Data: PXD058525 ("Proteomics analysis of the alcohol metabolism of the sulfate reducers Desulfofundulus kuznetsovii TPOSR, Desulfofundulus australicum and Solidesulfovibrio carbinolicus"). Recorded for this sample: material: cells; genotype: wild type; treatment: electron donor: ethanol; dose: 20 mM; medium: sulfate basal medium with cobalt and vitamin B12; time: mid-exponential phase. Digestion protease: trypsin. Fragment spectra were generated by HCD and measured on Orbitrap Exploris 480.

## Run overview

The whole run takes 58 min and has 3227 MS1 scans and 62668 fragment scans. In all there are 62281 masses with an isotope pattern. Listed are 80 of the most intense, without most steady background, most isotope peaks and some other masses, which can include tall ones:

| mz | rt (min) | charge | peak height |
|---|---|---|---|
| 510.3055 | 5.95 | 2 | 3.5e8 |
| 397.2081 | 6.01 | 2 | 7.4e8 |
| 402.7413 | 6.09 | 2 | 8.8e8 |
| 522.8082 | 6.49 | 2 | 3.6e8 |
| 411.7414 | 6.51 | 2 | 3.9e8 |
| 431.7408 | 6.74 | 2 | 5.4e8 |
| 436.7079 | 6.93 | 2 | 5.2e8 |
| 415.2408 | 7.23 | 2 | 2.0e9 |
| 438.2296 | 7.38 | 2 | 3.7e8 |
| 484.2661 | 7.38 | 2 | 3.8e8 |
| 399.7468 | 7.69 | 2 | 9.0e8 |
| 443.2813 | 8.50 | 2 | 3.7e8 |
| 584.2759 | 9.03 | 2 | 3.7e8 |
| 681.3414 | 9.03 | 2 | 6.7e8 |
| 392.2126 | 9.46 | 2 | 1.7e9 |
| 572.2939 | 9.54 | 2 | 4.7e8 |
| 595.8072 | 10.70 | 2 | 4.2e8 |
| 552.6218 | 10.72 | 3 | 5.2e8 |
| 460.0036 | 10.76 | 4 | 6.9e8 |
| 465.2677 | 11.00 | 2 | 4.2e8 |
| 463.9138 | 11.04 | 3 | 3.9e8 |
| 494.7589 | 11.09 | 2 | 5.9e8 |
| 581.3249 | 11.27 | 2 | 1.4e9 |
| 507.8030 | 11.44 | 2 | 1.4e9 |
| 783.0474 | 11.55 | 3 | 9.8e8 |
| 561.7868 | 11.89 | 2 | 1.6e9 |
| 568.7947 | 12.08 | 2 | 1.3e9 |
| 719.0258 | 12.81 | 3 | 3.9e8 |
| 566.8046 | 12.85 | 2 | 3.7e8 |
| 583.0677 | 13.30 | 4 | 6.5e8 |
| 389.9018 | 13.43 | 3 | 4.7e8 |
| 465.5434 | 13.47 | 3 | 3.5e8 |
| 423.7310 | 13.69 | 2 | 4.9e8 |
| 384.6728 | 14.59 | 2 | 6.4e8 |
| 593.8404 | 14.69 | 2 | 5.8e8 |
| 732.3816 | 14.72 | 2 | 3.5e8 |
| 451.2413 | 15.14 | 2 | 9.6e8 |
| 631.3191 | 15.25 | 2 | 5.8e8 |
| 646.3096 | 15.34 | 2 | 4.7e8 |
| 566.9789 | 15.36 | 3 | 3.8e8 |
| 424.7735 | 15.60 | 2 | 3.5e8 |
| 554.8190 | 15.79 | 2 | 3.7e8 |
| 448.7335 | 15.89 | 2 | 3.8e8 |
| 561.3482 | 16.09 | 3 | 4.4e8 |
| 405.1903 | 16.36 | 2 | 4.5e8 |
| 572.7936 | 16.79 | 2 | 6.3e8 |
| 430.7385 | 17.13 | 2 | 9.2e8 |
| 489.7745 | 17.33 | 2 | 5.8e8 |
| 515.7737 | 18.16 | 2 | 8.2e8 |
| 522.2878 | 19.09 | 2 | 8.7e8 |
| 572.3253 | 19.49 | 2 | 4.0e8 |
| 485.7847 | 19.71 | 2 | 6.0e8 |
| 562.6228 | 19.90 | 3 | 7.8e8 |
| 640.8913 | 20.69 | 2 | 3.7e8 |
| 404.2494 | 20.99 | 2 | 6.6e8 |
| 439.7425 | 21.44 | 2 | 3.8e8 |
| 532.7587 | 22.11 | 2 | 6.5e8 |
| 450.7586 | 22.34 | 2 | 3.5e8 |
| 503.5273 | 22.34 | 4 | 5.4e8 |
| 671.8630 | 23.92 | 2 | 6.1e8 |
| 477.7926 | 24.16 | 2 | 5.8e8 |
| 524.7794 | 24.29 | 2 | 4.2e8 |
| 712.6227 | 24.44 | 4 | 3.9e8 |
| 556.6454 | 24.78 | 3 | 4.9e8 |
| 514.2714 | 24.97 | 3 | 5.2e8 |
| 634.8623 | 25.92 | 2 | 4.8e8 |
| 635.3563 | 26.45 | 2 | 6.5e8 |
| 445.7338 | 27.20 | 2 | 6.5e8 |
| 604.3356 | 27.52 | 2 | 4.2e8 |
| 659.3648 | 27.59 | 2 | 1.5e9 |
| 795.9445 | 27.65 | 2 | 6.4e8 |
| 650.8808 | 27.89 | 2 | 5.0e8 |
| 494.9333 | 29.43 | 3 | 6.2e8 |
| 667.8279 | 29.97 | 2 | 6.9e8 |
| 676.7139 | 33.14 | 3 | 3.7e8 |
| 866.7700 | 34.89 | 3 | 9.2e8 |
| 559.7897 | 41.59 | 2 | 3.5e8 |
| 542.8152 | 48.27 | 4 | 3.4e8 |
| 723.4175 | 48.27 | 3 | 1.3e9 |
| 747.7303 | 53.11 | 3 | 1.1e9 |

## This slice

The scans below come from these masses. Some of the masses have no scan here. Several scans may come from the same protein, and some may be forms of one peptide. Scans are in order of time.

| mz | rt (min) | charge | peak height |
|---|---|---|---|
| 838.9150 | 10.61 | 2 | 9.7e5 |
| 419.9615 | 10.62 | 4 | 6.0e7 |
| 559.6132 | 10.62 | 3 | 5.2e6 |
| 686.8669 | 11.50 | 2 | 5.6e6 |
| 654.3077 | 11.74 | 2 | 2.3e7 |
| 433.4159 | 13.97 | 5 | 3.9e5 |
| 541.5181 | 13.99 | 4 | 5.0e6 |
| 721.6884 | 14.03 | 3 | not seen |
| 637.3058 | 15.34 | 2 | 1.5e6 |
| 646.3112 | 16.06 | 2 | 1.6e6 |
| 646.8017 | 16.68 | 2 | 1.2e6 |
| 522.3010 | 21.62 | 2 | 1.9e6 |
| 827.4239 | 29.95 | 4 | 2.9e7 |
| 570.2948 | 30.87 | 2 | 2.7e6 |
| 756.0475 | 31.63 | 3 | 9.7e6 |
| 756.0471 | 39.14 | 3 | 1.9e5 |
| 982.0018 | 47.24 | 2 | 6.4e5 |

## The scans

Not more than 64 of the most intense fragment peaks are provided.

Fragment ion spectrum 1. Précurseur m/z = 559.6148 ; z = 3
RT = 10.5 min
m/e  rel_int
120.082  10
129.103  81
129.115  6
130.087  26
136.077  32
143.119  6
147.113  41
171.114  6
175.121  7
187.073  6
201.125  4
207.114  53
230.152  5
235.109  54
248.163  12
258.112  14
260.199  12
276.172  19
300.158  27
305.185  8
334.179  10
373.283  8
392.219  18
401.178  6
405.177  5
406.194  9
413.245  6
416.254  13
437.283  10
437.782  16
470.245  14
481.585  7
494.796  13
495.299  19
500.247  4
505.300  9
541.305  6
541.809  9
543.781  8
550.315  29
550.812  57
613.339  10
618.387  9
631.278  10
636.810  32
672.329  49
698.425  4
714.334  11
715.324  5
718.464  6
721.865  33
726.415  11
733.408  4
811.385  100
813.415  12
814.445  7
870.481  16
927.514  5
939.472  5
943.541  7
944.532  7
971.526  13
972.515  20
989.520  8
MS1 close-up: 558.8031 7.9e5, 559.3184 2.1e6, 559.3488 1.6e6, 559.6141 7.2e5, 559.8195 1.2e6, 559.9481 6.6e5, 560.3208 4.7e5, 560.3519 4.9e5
Plausible peptides:
* AYVAGEFKPGGGSHSGR (confident)
Explained peaks:
  175.121 y1
  714.334 y8
  811.385 y9
  406.194 y9++
  939.472 y10
  470.245 y10++
  543.781 y11++
  636.810 y13++
  672.329 y14++
  721.865 y15++
  235.109 b2
  334.179 b3
  207.114 a2
  258.112 int. AGE
  405.177 int. AGEF
  120.082 imm(F)
  129.115 imm(R)
  136.077 imm(Y)
Further peaks fit a co-eluting peptide: EDRVILSGTK [z=2] - y1 147.113, y2 248.163, y3 305.185, y4 392.219, b3 401.178, b4 500.247, y5 505.300, y6 618.387, b6 726.415, b9 971.526

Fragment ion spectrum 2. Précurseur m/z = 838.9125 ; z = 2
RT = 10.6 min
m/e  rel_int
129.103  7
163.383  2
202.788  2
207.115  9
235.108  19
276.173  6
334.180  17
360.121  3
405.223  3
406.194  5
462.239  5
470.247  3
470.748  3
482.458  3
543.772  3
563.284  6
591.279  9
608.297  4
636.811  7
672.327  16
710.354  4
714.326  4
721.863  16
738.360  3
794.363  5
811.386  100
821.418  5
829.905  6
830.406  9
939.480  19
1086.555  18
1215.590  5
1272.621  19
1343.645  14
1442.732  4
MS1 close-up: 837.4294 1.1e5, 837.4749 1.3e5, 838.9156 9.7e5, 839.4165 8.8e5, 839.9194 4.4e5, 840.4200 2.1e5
Same neutral mass as scan 1, at another charge and at about the same time. Shared peaks include that scan's y9, y9++, y10, y10++, y11++, y13++, y14++ and y15++.
Plausible peptides:
* AYVAGEFKPGGGSHSGR (confident)
Explained peaks:
  714.326 y8
  811.386 y9
  406.194 y9++
  939.480 y10
  470.247 y10++
  1086.555 y11
  543.772 y11++
  1215.590 y12
  608.297 y12++
  1272.621 y13
  636.811 y13++
  1343.645 y14
  672.327 y14++
  1442.732 y15
  721.863 y15++
  235.108 b2
  334.180 b3
  462.239 b5
  591.279 b6
  738.360 b7
  794.363 y9-NH3
  207.115 a2
  563.284 a6
  710.354 a7
  829.905 prec-H2O++
  830.406 prec-NH3++
  276.173 int. FK
  470.748 y10++ 13C

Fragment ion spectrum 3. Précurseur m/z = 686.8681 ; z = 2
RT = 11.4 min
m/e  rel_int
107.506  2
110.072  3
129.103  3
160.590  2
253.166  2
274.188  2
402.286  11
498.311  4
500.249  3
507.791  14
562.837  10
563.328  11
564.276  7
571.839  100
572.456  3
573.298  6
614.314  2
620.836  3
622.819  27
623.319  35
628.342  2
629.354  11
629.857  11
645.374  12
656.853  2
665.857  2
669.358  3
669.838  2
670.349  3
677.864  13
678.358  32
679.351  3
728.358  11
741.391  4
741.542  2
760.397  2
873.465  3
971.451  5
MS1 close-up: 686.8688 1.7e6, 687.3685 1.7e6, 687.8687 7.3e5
Plausible peptides:
* DDIRIDQDRVK (confident)
Explained peaks:
  402.286 y3
  645.374 y5
  760.397 y6
  571.839 y9++
  629.354 y10++
  500.249 b4
  728.358 b6
  971.451 b8
  564.276 b9++
  129.103 y1-H2O
  628.342 y5-NH3
  562.837 y9-H2O++
  563.328 y9-NH3++
  620.836 y10-NH3++
  677.864 prec-H2O++
  678.358 prec-NH3++
  629.857 y10++ 13C

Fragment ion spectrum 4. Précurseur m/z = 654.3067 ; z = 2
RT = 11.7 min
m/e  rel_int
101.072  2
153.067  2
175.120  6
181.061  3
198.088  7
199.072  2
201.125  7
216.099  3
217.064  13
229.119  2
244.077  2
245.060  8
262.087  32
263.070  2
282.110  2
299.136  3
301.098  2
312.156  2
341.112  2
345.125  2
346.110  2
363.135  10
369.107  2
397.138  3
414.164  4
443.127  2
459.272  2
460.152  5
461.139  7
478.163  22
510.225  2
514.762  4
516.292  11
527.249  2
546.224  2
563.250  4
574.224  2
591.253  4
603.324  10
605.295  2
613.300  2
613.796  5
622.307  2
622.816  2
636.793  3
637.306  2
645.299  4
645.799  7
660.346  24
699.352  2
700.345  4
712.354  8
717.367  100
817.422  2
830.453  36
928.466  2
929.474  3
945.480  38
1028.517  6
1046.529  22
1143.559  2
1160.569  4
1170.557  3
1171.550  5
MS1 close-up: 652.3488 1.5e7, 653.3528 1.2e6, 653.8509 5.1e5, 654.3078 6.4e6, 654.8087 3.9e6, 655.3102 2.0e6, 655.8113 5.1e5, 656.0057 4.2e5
Plausible peptides:
* M(ox)NTDLGGSGGNLR (confident)
Explained peaks:
  175.120 y1
  459.272 y4
  516.292 y5
  603.324 y6
  660.346 y7
  717.367 y8
  830.453 y9
  945.480 y10
  1046.529 y11
  1160.569 y12
  262.087 b2
  363.135 b3
  478.163 b4
  591.253 b5
  699.352 y8-H2O
  700.345 y8-NH3
  1028.517 y11-H2O
  514.762 y11-H2O++
  198.088 b2-CH4SO
  244.077 b2-H2O
  245.060 b2-NH3
  299.136 b3-CH4SO
  345.125 b3-H2O
  346.110 b3-NH3
  414.164 b4-CH4SO
  460.152 b4-H2O
  461.139 b4-NH3
  527.249 b5-CH4SO
  574.224 b5-NH3
  563.250 a5
  622.307 prec-CH4SO++
  645.299 prec-H2O++
  645.799 prec-NH3++
  201.125 int. DL-CO
  216.099 int. NT
  229.119 int. DL

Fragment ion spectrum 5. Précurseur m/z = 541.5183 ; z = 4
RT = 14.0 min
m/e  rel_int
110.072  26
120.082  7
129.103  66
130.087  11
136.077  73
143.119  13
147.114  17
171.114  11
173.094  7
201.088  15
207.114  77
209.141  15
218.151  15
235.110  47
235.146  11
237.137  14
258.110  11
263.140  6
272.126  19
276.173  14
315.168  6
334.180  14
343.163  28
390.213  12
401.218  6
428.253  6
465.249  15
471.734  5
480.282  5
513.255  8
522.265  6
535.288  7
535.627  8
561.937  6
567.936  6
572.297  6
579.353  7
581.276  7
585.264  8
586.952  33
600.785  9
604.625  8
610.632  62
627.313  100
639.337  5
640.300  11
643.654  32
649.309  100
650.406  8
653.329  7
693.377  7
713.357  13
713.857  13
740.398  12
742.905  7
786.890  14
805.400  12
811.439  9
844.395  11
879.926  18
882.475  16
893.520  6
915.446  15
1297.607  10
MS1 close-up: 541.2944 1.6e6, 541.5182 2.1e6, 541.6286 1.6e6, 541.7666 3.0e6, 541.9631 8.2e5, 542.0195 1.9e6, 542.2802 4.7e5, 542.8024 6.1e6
Compared with scan 1, the neutral mass is about 486.22 Da heavier. The peaks in common include that scan's b2 and b3. Shifted by that mass, divided by the ion's charge: scan 1's y9 to 1297.607 (y13 here), y9++ to 649.309 (y13++ here), y10++ to 713.357 (y14++ here), y11++ to 786.890 (y15++ here), y13++ to 879.926 (y17++ here).
Plausible peptides:
* AYVAGEFKPGGGSHSGRDWGK (confident)
Explained peaks:
  147.114 y1
  390.213 y3
  805.400 y7
  471.734 y8++
  600.785 y12++
  1297.607 y13
  649.309 y13++
  713.357 y14++
  786.890 y15++
  879.926 y17++
  586.952 y17+++
  915.446 y18++
  610.632 y18+++
  643.654 y19+++
  235.110 b2
  334.180 b3
  129.103 y1-H2O
  130.087 y1-NH3
  640.300 y13-H2O++
  207.114 a2
  143.119 int. VA-CO
  171.114 int. VA
  235.146 int. YV-CO
  258.110 int. AGE
  263.140 int. YV
  276.173 int. FK
  110.072 imm(H)
  120.082 imm(F)
  136.077 imm(Y)
  713.857 y14++ 13C
Further peaks fit a co-eluting peptide: AEAAIPEPER [z=2] - b2 201.088, b3 272.126, b4 343.163, y3 401.218, y5 627.313, y6 740.398, y7 811.439, y8 882.475

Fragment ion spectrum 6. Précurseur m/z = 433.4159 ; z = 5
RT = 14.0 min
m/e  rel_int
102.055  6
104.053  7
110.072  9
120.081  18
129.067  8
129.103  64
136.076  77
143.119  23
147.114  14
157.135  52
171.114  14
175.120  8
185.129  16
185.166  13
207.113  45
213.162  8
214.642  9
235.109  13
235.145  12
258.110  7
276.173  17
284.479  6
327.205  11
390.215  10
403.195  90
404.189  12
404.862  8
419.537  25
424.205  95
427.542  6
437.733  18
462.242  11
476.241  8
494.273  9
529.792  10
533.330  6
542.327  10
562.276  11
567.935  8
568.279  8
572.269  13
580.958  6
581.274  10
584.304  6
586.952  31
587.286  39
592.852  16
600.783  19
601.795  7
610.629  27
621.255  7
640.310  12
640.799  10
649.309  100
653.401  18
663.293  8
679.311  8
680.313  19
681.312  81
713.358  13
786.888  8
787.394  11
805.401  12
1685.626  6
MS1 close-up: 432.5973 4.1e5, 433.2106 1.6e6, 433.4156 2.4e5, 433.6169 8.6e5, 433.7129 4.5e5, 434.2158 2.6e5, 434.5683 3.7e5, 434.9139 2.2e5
Same neutral mass as scan 5, at another charge and at about the same time. The peaks in common include scan 5's y3, y7, y12++, y13++, y14++, y15++, y17+++ and y18+++.
Plausible peptides:
* AYVAGEFKPGGGSHSGRDWGK (confident)
Explained peaks:
  147.114 y1
  390.215 y3
  805.401 y7
  572.269 y11++
  600.783 y12++
  649.309 y13++
  713.358 y14++
  786.888 y15++
  567.935 y16+++
  586.952 y17+++
  610.629 y18+++
  235.109 b2
  462.242 b5
  129.103 y1-H2O
  787.394 y7-H2O
  640.310 y13-H2O++
  640.799 y13-NH3++
  207.113 a2
  129.067 int. AG
  143.119 int. VA-CO
  171.114 int. VA
  258.110 int. AGE
  276.173 int. FK
  102.055 imm(E)
  110.072 imm(H)
  120.081 imm(F)
  136.076 imm(Y)
  587.286 y17+++ 13C

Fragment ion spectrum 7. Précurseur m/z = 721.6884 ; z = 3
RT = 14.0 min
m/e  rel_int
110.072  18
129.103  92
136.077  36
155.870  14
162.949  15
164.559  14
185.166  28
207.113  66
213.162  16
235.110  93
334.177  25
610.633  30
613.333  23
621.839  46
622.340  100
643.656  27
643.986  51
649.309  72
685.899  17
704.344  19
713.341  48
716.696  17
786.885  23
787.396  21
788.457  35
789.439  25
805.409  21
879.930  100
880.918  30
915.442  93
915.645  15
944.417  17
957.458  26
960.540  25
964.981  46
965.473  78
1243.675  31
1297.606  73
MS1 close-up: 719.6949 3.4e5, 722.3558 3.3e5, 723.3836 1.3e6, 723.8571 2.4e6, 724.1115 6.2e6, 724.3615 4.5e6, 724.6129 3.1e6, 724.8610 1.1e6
Same neutral mass as scan 6, at another charge and at about the same time. The peaks in common include scan 6's b2, y7, y13++, y14++, y15++ and y18+++.
Plausible peptides:
* AYVAGEFKPGGGSHSGRDWGK (fairly confident)
Explained peaks:
  805.409 y7
  1297.606 y13
  649.309 y13++
  713.341 y14++
  786.885 y15++
  879.930 y17++
  915.442 y18++
  610.633 y18+++
  964.981 y19++
  643.656 y19+++
  235.110 b2
  334.177 b3
  129.103 y1-H2O
  787.396 y7-H2O
  704.344 y14-H2O++
  207.113 a2
  110.072 imm(H)
  136.077 imm(Y)
  643.986 y19+++ 13C

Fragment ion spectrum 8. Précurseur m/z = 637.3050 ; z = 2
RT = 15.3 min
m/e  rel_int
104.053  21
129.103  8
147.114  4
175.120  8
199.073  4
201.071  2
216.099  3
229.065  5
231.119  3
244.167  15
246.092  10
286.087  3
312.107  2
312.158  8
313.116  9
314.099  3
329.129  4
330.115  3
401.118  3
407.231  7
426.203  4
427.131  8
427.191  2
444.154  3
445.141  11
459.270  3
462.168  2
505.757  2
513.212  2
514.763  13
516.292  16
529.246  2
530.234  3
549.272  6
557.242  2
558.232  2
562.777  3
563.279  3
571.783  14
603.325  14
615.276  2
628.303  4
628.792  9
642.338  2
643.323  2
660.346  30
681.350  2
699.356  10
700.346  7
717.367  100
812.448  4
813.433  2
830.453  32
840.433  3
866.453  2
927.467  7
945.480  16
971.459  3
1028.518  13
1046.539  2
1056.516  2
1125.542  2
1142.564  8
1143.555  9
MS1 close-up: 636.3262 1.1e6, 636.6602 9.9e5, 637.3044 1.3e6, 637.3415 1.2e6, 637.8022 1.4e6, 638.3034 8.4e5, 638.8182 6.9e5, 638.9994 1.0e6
Against scan 4, this peptide measures about 34.00 Da lighter. The peaks in common include scan 4's y1, y4, y5, y6, y7, y8, y9 and y10. Moved by the same mass: that scan's b3 to 329.129, b4 to 444.154, b5 to 557.242.
Plausible peptides:
* MNT(-h2o)DLGGSGGNLR (tentative)
* MNTD(-h2o)LGGSGGNLR (doubtful)
The doubt is over which residue is modified.
Explained peaks, taking the likeliest candidate:
  175.120 y1
  459.270 y4
  516.292 y5
  603.325 y6
  660.346 y7
  717.367 y8
  830.453 y9
  945.480 y10
  1028.518 y11
  514.763 y11++
  1142.564 y12
  571.783 y12++
  246.092 b2
  329.129 b3
  444.154 b4
  557.242 b5
  642.338 y7-H2O
  643.323 y7-NH3
  699.356 y8-H2O
  700.346 y8-NH3
  812.448 y9-H2O
  813.433 y9-NH3
  927.467 y10-H2O
  505.757 y11-H2O++
  1125.542 y12-NH3
  562.777 y12-H2O++
  229.065 b2-NH3
  312.107 b3-NH3
  427.131 b4-NH3
  529.246 a5
  628.303 prec-H2O++
  628.792 prec-NH3++
  199.073 int. T(-h2o)D
  312.158 int. T(-h2o)DL
  313.116 int. NT(-h2o)D
  426.203 int. NT(-h2o)DL
  104.053 imm(M)
  563.279 y12-H2O++ 13C

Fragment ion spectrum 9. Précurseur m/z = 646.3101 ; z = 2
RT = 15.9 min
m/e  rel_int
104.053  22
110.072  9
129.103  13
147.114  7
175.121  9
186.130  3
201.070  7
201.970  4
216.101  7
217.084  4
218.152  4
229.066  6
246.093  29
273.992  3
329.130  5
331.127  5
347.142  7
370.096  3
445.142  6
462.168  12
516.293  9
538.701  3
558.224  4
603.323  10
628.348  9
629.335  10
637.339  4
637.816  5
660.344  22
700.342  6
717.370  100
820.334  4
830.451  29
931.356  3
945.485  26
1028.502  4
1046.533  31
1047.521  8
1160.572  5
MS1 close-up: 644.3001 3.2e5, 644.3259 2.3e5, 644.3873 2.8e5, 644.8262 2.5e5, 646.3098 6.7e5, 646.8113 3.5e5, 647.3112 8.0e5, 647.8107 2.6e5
Relative to scan 4, the neutral mass is about 15.99 Da lighter. Shared peaks include scan 4's y5, y6, y7, y8, y9, y10, y11 and y12. Shifted by that mass: scan 4's b2 to 246.093, b3 to 347.142, b4 to 462.168.
Plausible peptides:
* MNTDLGGSGGNLR (confident)
Explained peaks:
  175.121 y1
  516.293 y5
  603.323 y6
  660.344 y7
  717.370 y8
  830.451 y9
  945.485 y10
  1046.533 y11
  1160.572 y12
  246.093 b2
  347.142 b3
  462.168 b4
  700.342 y8-NH3
  1028.502 y11-H2O
  229.066 b2-NH3
  329.130 b3-H2O
  445.142 b4-NH3
  558.224 b5-NH3
  216.101 int. NT
  217.084 int. TD
  331.127 int. NTD
  104.053 imm(M)

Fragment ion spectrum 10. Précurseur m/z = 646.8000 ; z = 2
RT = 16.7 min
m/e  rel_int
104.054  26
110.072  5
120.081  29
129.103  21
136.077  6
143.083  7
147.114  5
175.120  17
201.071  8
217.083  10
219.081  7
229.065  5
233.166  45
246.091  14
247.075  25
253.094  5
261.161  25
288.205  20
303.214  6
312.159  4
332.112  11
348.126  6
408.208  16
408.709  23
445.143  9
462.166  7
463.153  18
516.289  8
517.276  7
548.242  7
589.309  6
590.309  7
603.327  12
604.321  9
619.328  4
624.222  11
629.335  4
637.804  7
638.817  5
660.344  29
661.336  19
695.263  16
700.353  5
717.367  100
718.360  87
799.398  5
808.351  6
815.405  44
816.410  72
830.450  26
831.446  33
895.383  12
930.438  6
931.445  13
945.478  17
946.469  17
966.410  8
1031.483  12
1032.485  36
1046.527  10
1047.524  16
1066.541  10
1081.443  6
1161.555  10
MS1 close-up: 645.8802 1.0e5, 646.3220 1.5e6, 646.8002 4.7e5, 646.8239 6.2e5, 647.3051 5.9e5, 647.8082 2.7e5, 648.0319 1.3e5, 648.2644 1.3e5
Relative to scan 9, this peptide measures about 0.98 Da heavier. Shared peaks include scan 9's y1, y5, y6, y7, y8, y9, y10 and y11. Shifted by that mass: that scan's b2 to 247.075, b3 to 348.126, b4 to 463.153, y12 to 1161.555.
Plausible peptides:
* MN(deam)TDLGGSGGNLR (fairly confident)
Explained peaks:
  175.120 y1
  288.205 y2
  516.289 y5
  603.327 y6
  660.344 y7
  717.367 y8
  830.450 y9
  945.478 y10
  1046.527 y11
  1161.555 y12
  247.075 b2
  348.126 b3
  463.153 b4
  229.065 b2-H2O
  445.143 b4-H2O
  219.081 a2
  637.804 prec-H2O++
  332.112 int. N(deam)TD
  104.054 imm(M)

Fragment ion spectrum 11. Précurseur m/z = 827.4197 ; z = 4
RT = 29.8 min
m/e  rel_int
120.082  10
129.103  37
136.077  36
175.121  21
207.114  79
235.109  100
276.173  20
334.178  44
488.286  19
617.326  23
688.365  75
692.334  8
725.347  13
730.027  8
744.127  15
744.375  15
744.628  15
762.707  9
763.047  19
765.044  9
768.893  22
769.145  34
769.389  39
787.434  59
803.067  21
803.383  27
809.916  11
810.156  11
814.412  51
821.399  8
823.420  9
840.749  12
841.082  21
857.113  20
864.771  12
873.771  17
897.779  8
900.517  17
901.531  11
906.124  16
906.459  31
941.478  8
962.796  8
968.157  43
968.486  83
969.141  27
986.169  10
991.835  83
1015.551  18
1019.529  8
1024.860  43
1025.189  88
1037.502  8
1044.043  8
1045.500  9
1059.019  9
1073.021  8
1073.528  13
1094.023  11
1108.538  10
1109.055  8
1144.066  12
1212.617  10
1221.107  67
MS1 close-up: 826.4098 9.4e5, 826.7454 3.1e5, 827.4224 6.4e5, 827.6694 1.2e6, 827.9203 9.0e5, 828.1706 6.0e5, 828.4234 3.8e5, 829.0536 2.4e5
Relative to scan 5, the neutral mass is about 1143.61 Da heavier. The peaks in common include scan 5's b2 and b3. Moved by the same mass, divided by the ion's charge: that scan's y13++ to 1221.107 (y23++ here), y17+++ to 968.157 (y27+++ here), y18+++ to 991.835 (y28+++ here), y19+++ to 1024.860 (y29+++ here).
Plausible peptides:
* AYVAGEFKPGGGSHSGRDWGKFDIVAEVVDR (confident)
Explained peaks:
  175.121 y1
  488.286 y4
  617.326 y5
  688.365 y6
  787.434 y7
  900.517 y8
  1015.551 y9
  1144.066 y21++
  763.047 y21+++
  1221.107 y23++
  814.412 y23+++
  857.113 y24+++
  906.124 y25+++
  968.157 y27+++
  991.835 y28+++
  744.127 y28++++
  1024.860 y29+++
  768.893 y29++++
  235.109 b2
  334.178 b3
  1073.021 b21++
  840.749 b24+++
  873.771 b25+++
  1212.617 y23-NH3++
  821.399 b17-NH3++
  207.114 a2
  276.173 int. FK
  120.082 imm(F)
  136.077 imm(Y)
  744.375 y28++++ 13C
  744.628 y28++++ 13C2
  769.145 y29++++ 13C
  841.082 b24+++ 13C
  906.459 y25+++ 13C
  968.486 y27+++ 13C
  1025.189 y29+++ 13C
  1073.528 b21++ 13C

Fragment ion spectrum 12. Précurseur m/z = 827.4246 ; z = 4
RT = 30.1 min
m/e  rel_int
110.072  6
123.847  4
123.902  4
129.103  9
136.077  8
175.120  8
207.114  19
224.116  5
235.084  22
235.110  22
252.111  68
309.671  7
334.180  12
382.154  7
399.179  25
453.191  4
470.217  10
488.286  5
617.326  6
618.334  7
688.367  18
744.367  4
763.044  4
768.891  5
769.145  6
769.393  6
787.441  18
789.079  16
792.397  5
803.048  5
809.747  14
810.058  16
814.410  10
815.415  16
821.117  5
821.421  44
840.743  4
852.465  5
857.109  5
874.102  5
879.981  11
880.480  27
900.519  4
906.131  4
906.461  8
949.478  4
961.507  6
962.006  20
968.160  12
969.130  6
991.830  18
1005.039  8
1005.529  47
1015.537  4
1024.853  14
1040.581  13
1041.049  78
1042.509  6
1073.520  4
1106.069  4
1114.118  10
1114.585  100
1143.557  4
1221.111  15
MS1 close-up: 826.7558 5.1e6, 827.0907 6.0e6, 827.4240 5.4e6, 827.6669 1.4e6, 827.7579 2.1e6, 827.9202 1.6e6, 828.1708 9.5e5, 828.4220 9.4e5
The same precursor as scan 11 and at about the same time. Shared peaks include scan 11's y23++, y23+++, y24+++, y25+++, y27+++, y28+++, y29+++ and y29++++.
Plausible peptides:
* AYVAGEFKPGGGSHSGRDWGKFDIVAEVVDR (fairly confident)
Explained peaks:
  175.120 y1
  488.286 y4
  617.326 y5
  688.367 y6
  787.441 y7
  900.519 y8
  1015.537 y9
  763.044 y21+++
  1221.111 y23++
  814.410 y23+++
  857.109 y24+++
  906.131 y25+++
  968.160 y27+++
  991.830 y28+++
  1024.853 y29+++
  768.891 y29++++
  235.110 b2
  334.180 b3
  803.048 b23+++
  840.743 b24+++
  207.114 a2
  110.072 imm(H)
  136.077 imm(Y)
  769.145 y29++++ 13C
  769.393 y29++++ 13C2
  906.461 y25+++ 13C

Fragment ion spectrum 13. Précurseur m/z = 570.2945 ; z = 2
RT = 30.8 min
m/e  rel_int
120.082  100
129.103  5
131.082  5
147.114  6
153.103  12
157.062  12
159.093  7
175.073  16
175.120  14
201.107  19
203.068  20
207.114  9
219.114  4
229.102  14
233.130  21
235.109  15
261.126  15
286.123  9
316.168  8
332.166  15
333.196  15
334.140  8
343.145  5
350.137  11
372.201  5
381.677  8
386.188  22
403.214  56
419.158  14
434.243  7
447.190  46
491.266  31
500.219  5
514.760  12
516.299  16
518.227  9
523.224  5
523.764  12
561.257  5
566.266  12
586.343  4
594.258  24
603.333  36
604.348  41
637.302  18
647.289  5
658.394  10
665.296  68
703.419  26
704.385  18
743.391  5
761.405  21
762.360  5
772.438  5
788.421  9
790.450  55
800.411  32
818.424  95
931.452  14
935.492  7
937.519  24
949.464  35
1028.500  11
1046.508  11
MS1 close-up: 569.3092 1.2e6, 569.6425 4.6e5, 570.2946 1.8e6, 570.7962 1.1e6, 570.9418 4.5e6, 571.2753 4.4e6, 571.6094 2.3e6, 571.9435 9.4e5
Plausible peptides:
* SDFSVIGTWK (confident)
Explained peaks:
  147.114 y1
  333.196 y2
  434.243 y3
  491.266 y4
  604.348 y5
  703.419 y6
  790.450 y7
  937.519 y8
  203.068 b2
  350.137 b3
  129.103 y1-H2O
  316.168 y2-NH3
  586.343 y5-H2O
  772.438 y7-H2O
  419.158 b4-H2O
  518.227 b5-H2O
  175.073 a2
  120.082 imm(F)
  159.093 imm(W)

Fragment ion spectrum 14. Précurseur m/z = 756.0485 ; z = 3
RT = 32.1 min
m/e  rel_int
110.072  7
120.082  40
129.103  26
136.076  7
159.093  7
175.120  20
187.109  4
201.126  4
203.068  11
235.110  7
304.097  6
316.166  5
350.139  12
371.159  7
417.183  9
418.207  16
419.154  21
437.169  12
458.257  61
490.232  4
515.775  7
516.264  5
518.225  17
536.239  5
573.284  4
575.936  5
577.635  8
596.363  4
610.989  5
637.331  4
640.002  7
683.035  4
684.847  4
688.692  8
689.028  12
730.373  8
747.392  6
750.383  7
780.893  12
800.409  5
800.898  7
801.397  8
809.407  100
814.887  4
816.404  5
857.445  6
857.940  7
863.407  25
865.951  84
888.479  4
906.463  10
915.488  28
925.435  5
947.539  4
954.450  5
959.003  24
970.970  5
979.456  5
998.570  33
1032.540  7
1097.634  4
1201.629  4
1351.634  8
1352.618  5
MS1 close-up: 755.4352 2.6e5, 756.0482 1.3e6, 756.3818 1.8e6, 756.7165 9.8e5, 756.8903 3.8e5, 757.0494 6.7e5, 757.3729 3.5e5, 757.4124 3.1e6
Plausible peptides:
* SDFSVIGTWKDDIRIDQDR (confident)
Explained peaks:
  175.120 y1
  418.207 y3
  458.257 y7++
  515.775 y8++
  573.284 y9++
  637.331 y10++
  730.373 y11++
  780.893 y12++
  809.407 y13++
  865.951 y14++
  915.488 y15++
  959.003 y16++
  1032.540 y17++
  688.692 y17+++
  203.068 b2
  350.139 b3
  437.169 b4
  536.239 b5
  1351.634 b12
  800.409 y13-H2O++
  800.898 y13-NH3++
  857.445 y14-NH3++
  419.154 b4-H2O
  518.225 b5-H2O
  187.109 int. SV
  235.110 int. FS
  120.082 imm(F)
  159.093 imm(W)
  689.028 y17+++ 13C
  801.397 y13-NH3++ 13C
  857.940 y14-NH3++ 13C

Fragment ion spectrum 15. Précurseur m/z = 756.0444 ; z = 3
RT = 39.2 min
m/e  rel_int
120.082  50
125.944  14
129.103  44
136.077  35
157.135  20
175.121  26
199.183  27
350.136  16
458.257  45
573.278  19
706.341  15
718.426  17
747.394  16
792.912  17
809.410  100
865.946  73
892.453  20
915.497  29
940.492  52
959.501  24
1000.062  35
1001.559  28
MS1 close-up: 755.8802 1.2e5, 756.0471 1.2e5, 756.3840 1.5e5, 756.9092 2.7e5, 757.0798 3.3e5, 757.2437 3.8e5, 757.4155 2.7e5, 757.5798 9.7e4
Same precursor as scan 14, but 7 min later. The peaks in common include scan 14's b3, y1, y7++, y9++, y13++ and y14++.
Plausible peptides:
* SDFSVIGTWKDDIRIDQDR (fairly confident)
Explained peaks:
  175.121 y1
  915.497 y7
  458.257 y7++
  573.278 y9++
  809.410 y13++
  865.946 y14++
  350.136 b3
  706.341 b7
  120.082 imm(F)

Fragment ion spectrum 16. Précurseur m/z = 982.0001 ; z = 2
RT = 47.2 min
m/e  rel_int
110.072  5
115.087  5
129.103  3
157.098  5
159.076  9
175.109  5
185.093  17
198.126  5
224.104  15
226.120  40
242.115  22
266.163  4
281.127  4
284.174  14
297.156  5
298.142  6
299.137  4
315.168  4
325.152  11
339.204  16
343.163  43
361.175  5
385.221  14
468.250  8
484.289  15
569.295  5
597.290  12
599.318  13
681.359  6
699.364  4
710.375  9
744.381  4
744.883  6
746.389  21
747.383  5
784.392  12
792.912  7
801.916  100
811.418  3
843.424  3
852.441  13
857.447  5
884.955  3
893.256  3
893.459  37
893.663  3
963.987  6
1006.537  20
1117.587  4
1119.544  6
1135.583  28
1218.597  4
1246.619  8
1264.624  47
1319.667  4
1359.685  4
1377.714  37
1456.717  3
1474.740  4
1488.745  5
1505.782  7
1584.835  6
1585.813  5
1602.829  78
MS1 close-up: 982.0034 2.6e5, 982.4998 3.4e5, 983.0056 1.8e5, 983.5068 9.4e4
Plausible peptides:
* GTTTPQLEEIFFDVTHK (confident)
Explained peaks:
  284.174 y2
  385.221 y3
  484.289 y4
  599.318 y5
  746.389 y6
  893.459 y7
  1006.537 y8
  1135.583 y9
  1264.624 y10
  1377.714 y11
  1505.782 y12
  1602.829 y13
  801.916 y13++
  852.441 y14++
  159.076 b2
  361.175 b4
  699.364 b7
  129.103 y1-H2O
  266.163 y2-H2O
  1117.587 y9-H2O
  1246.619 y10-H2O
  1359.685 y11-H2O
  1488.745 y12-NH3
  744.381 y12-H2O++
  744.883 y12-NH3++
  1584.835 y13-H2O
  1585.813 y13-NH3
  792.912 y13-H2O++
  843.424 y14-H2O++
  242.115 b3-H2O
  343.163 b4-H2O
  681.359 b7-H2O
  198.126 int. PQ-CO
  226.120 int. PQ
  339.204 int. PQL
  468.250 int. PQLE
  597.290 int. PQLEE
  710.375 int. PQLEEI
  110.072 imm(H)

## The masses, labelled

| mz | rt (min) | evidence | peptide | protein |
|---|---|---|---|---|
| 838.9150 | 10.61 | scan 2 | AYVAGEFKPGGGSHSGR | dsrA |
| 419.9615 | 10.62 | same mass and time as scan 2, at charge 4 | AYVAGEFKPGGGSHSGR | dsrA |
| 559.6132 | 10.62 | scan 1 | AYVAGEFKPGGGSHSGR | dsrA |
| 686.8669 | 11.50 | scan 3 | DDIRIDQDRVK | dsrA |
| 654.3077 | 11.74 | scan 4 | M(ox)NTDLGGSGGNLR | dsrA |
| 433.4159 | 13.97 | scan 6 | AYVAGEFKPGGGSHSGRDWGK | dsrA |
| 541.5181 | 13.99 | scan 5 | AYVAGEFKPGGGSHSGRDWGK | dsrA |
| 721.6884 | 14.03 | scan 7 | AYVAGEFKPGGGSHSGRDWGK | dsrA |
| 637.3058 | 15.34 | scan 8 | MNT(-h2o)DLGGSGGNLR (site uncertain) | dsrA |
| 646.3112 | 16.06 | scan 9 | MNTDLGGSGGNLR | dsrA |
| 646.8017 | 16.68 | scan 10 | MN(deam)TDLGGSGGNLR | dsrA |
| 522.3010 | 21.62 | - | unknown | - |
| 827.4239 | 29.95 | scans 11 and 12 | AYVAGEFKPGGGSHSGRDWGKFDIVAEVVDR | dsrA |
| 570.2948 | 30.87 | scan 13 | SDFSVIGTWK | dsrA |
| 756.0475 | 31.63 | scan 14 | SDFSVIGTWKDDIRIDQDR | dsrA |
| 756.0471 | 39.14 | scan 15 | SDFSVIGTWKDDIRIDQDR | dsrA |
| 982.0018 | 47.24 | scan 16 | GTTTPQLEEIFFDVTHK | dsrA |

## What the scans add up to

- Scans 1, 2, 3, 4, 5, 6, 7, 8, 9, 10, 11, 12, 13, 14, 15 and 16: 8 peptides of Dissimilatory-type sulfite reductase subunit alpha (dsrA, A0A4P6I528, Solidesulfovibrio carbinolicus). These scans cover residues 143-172 and 232-283 of its 437 residues.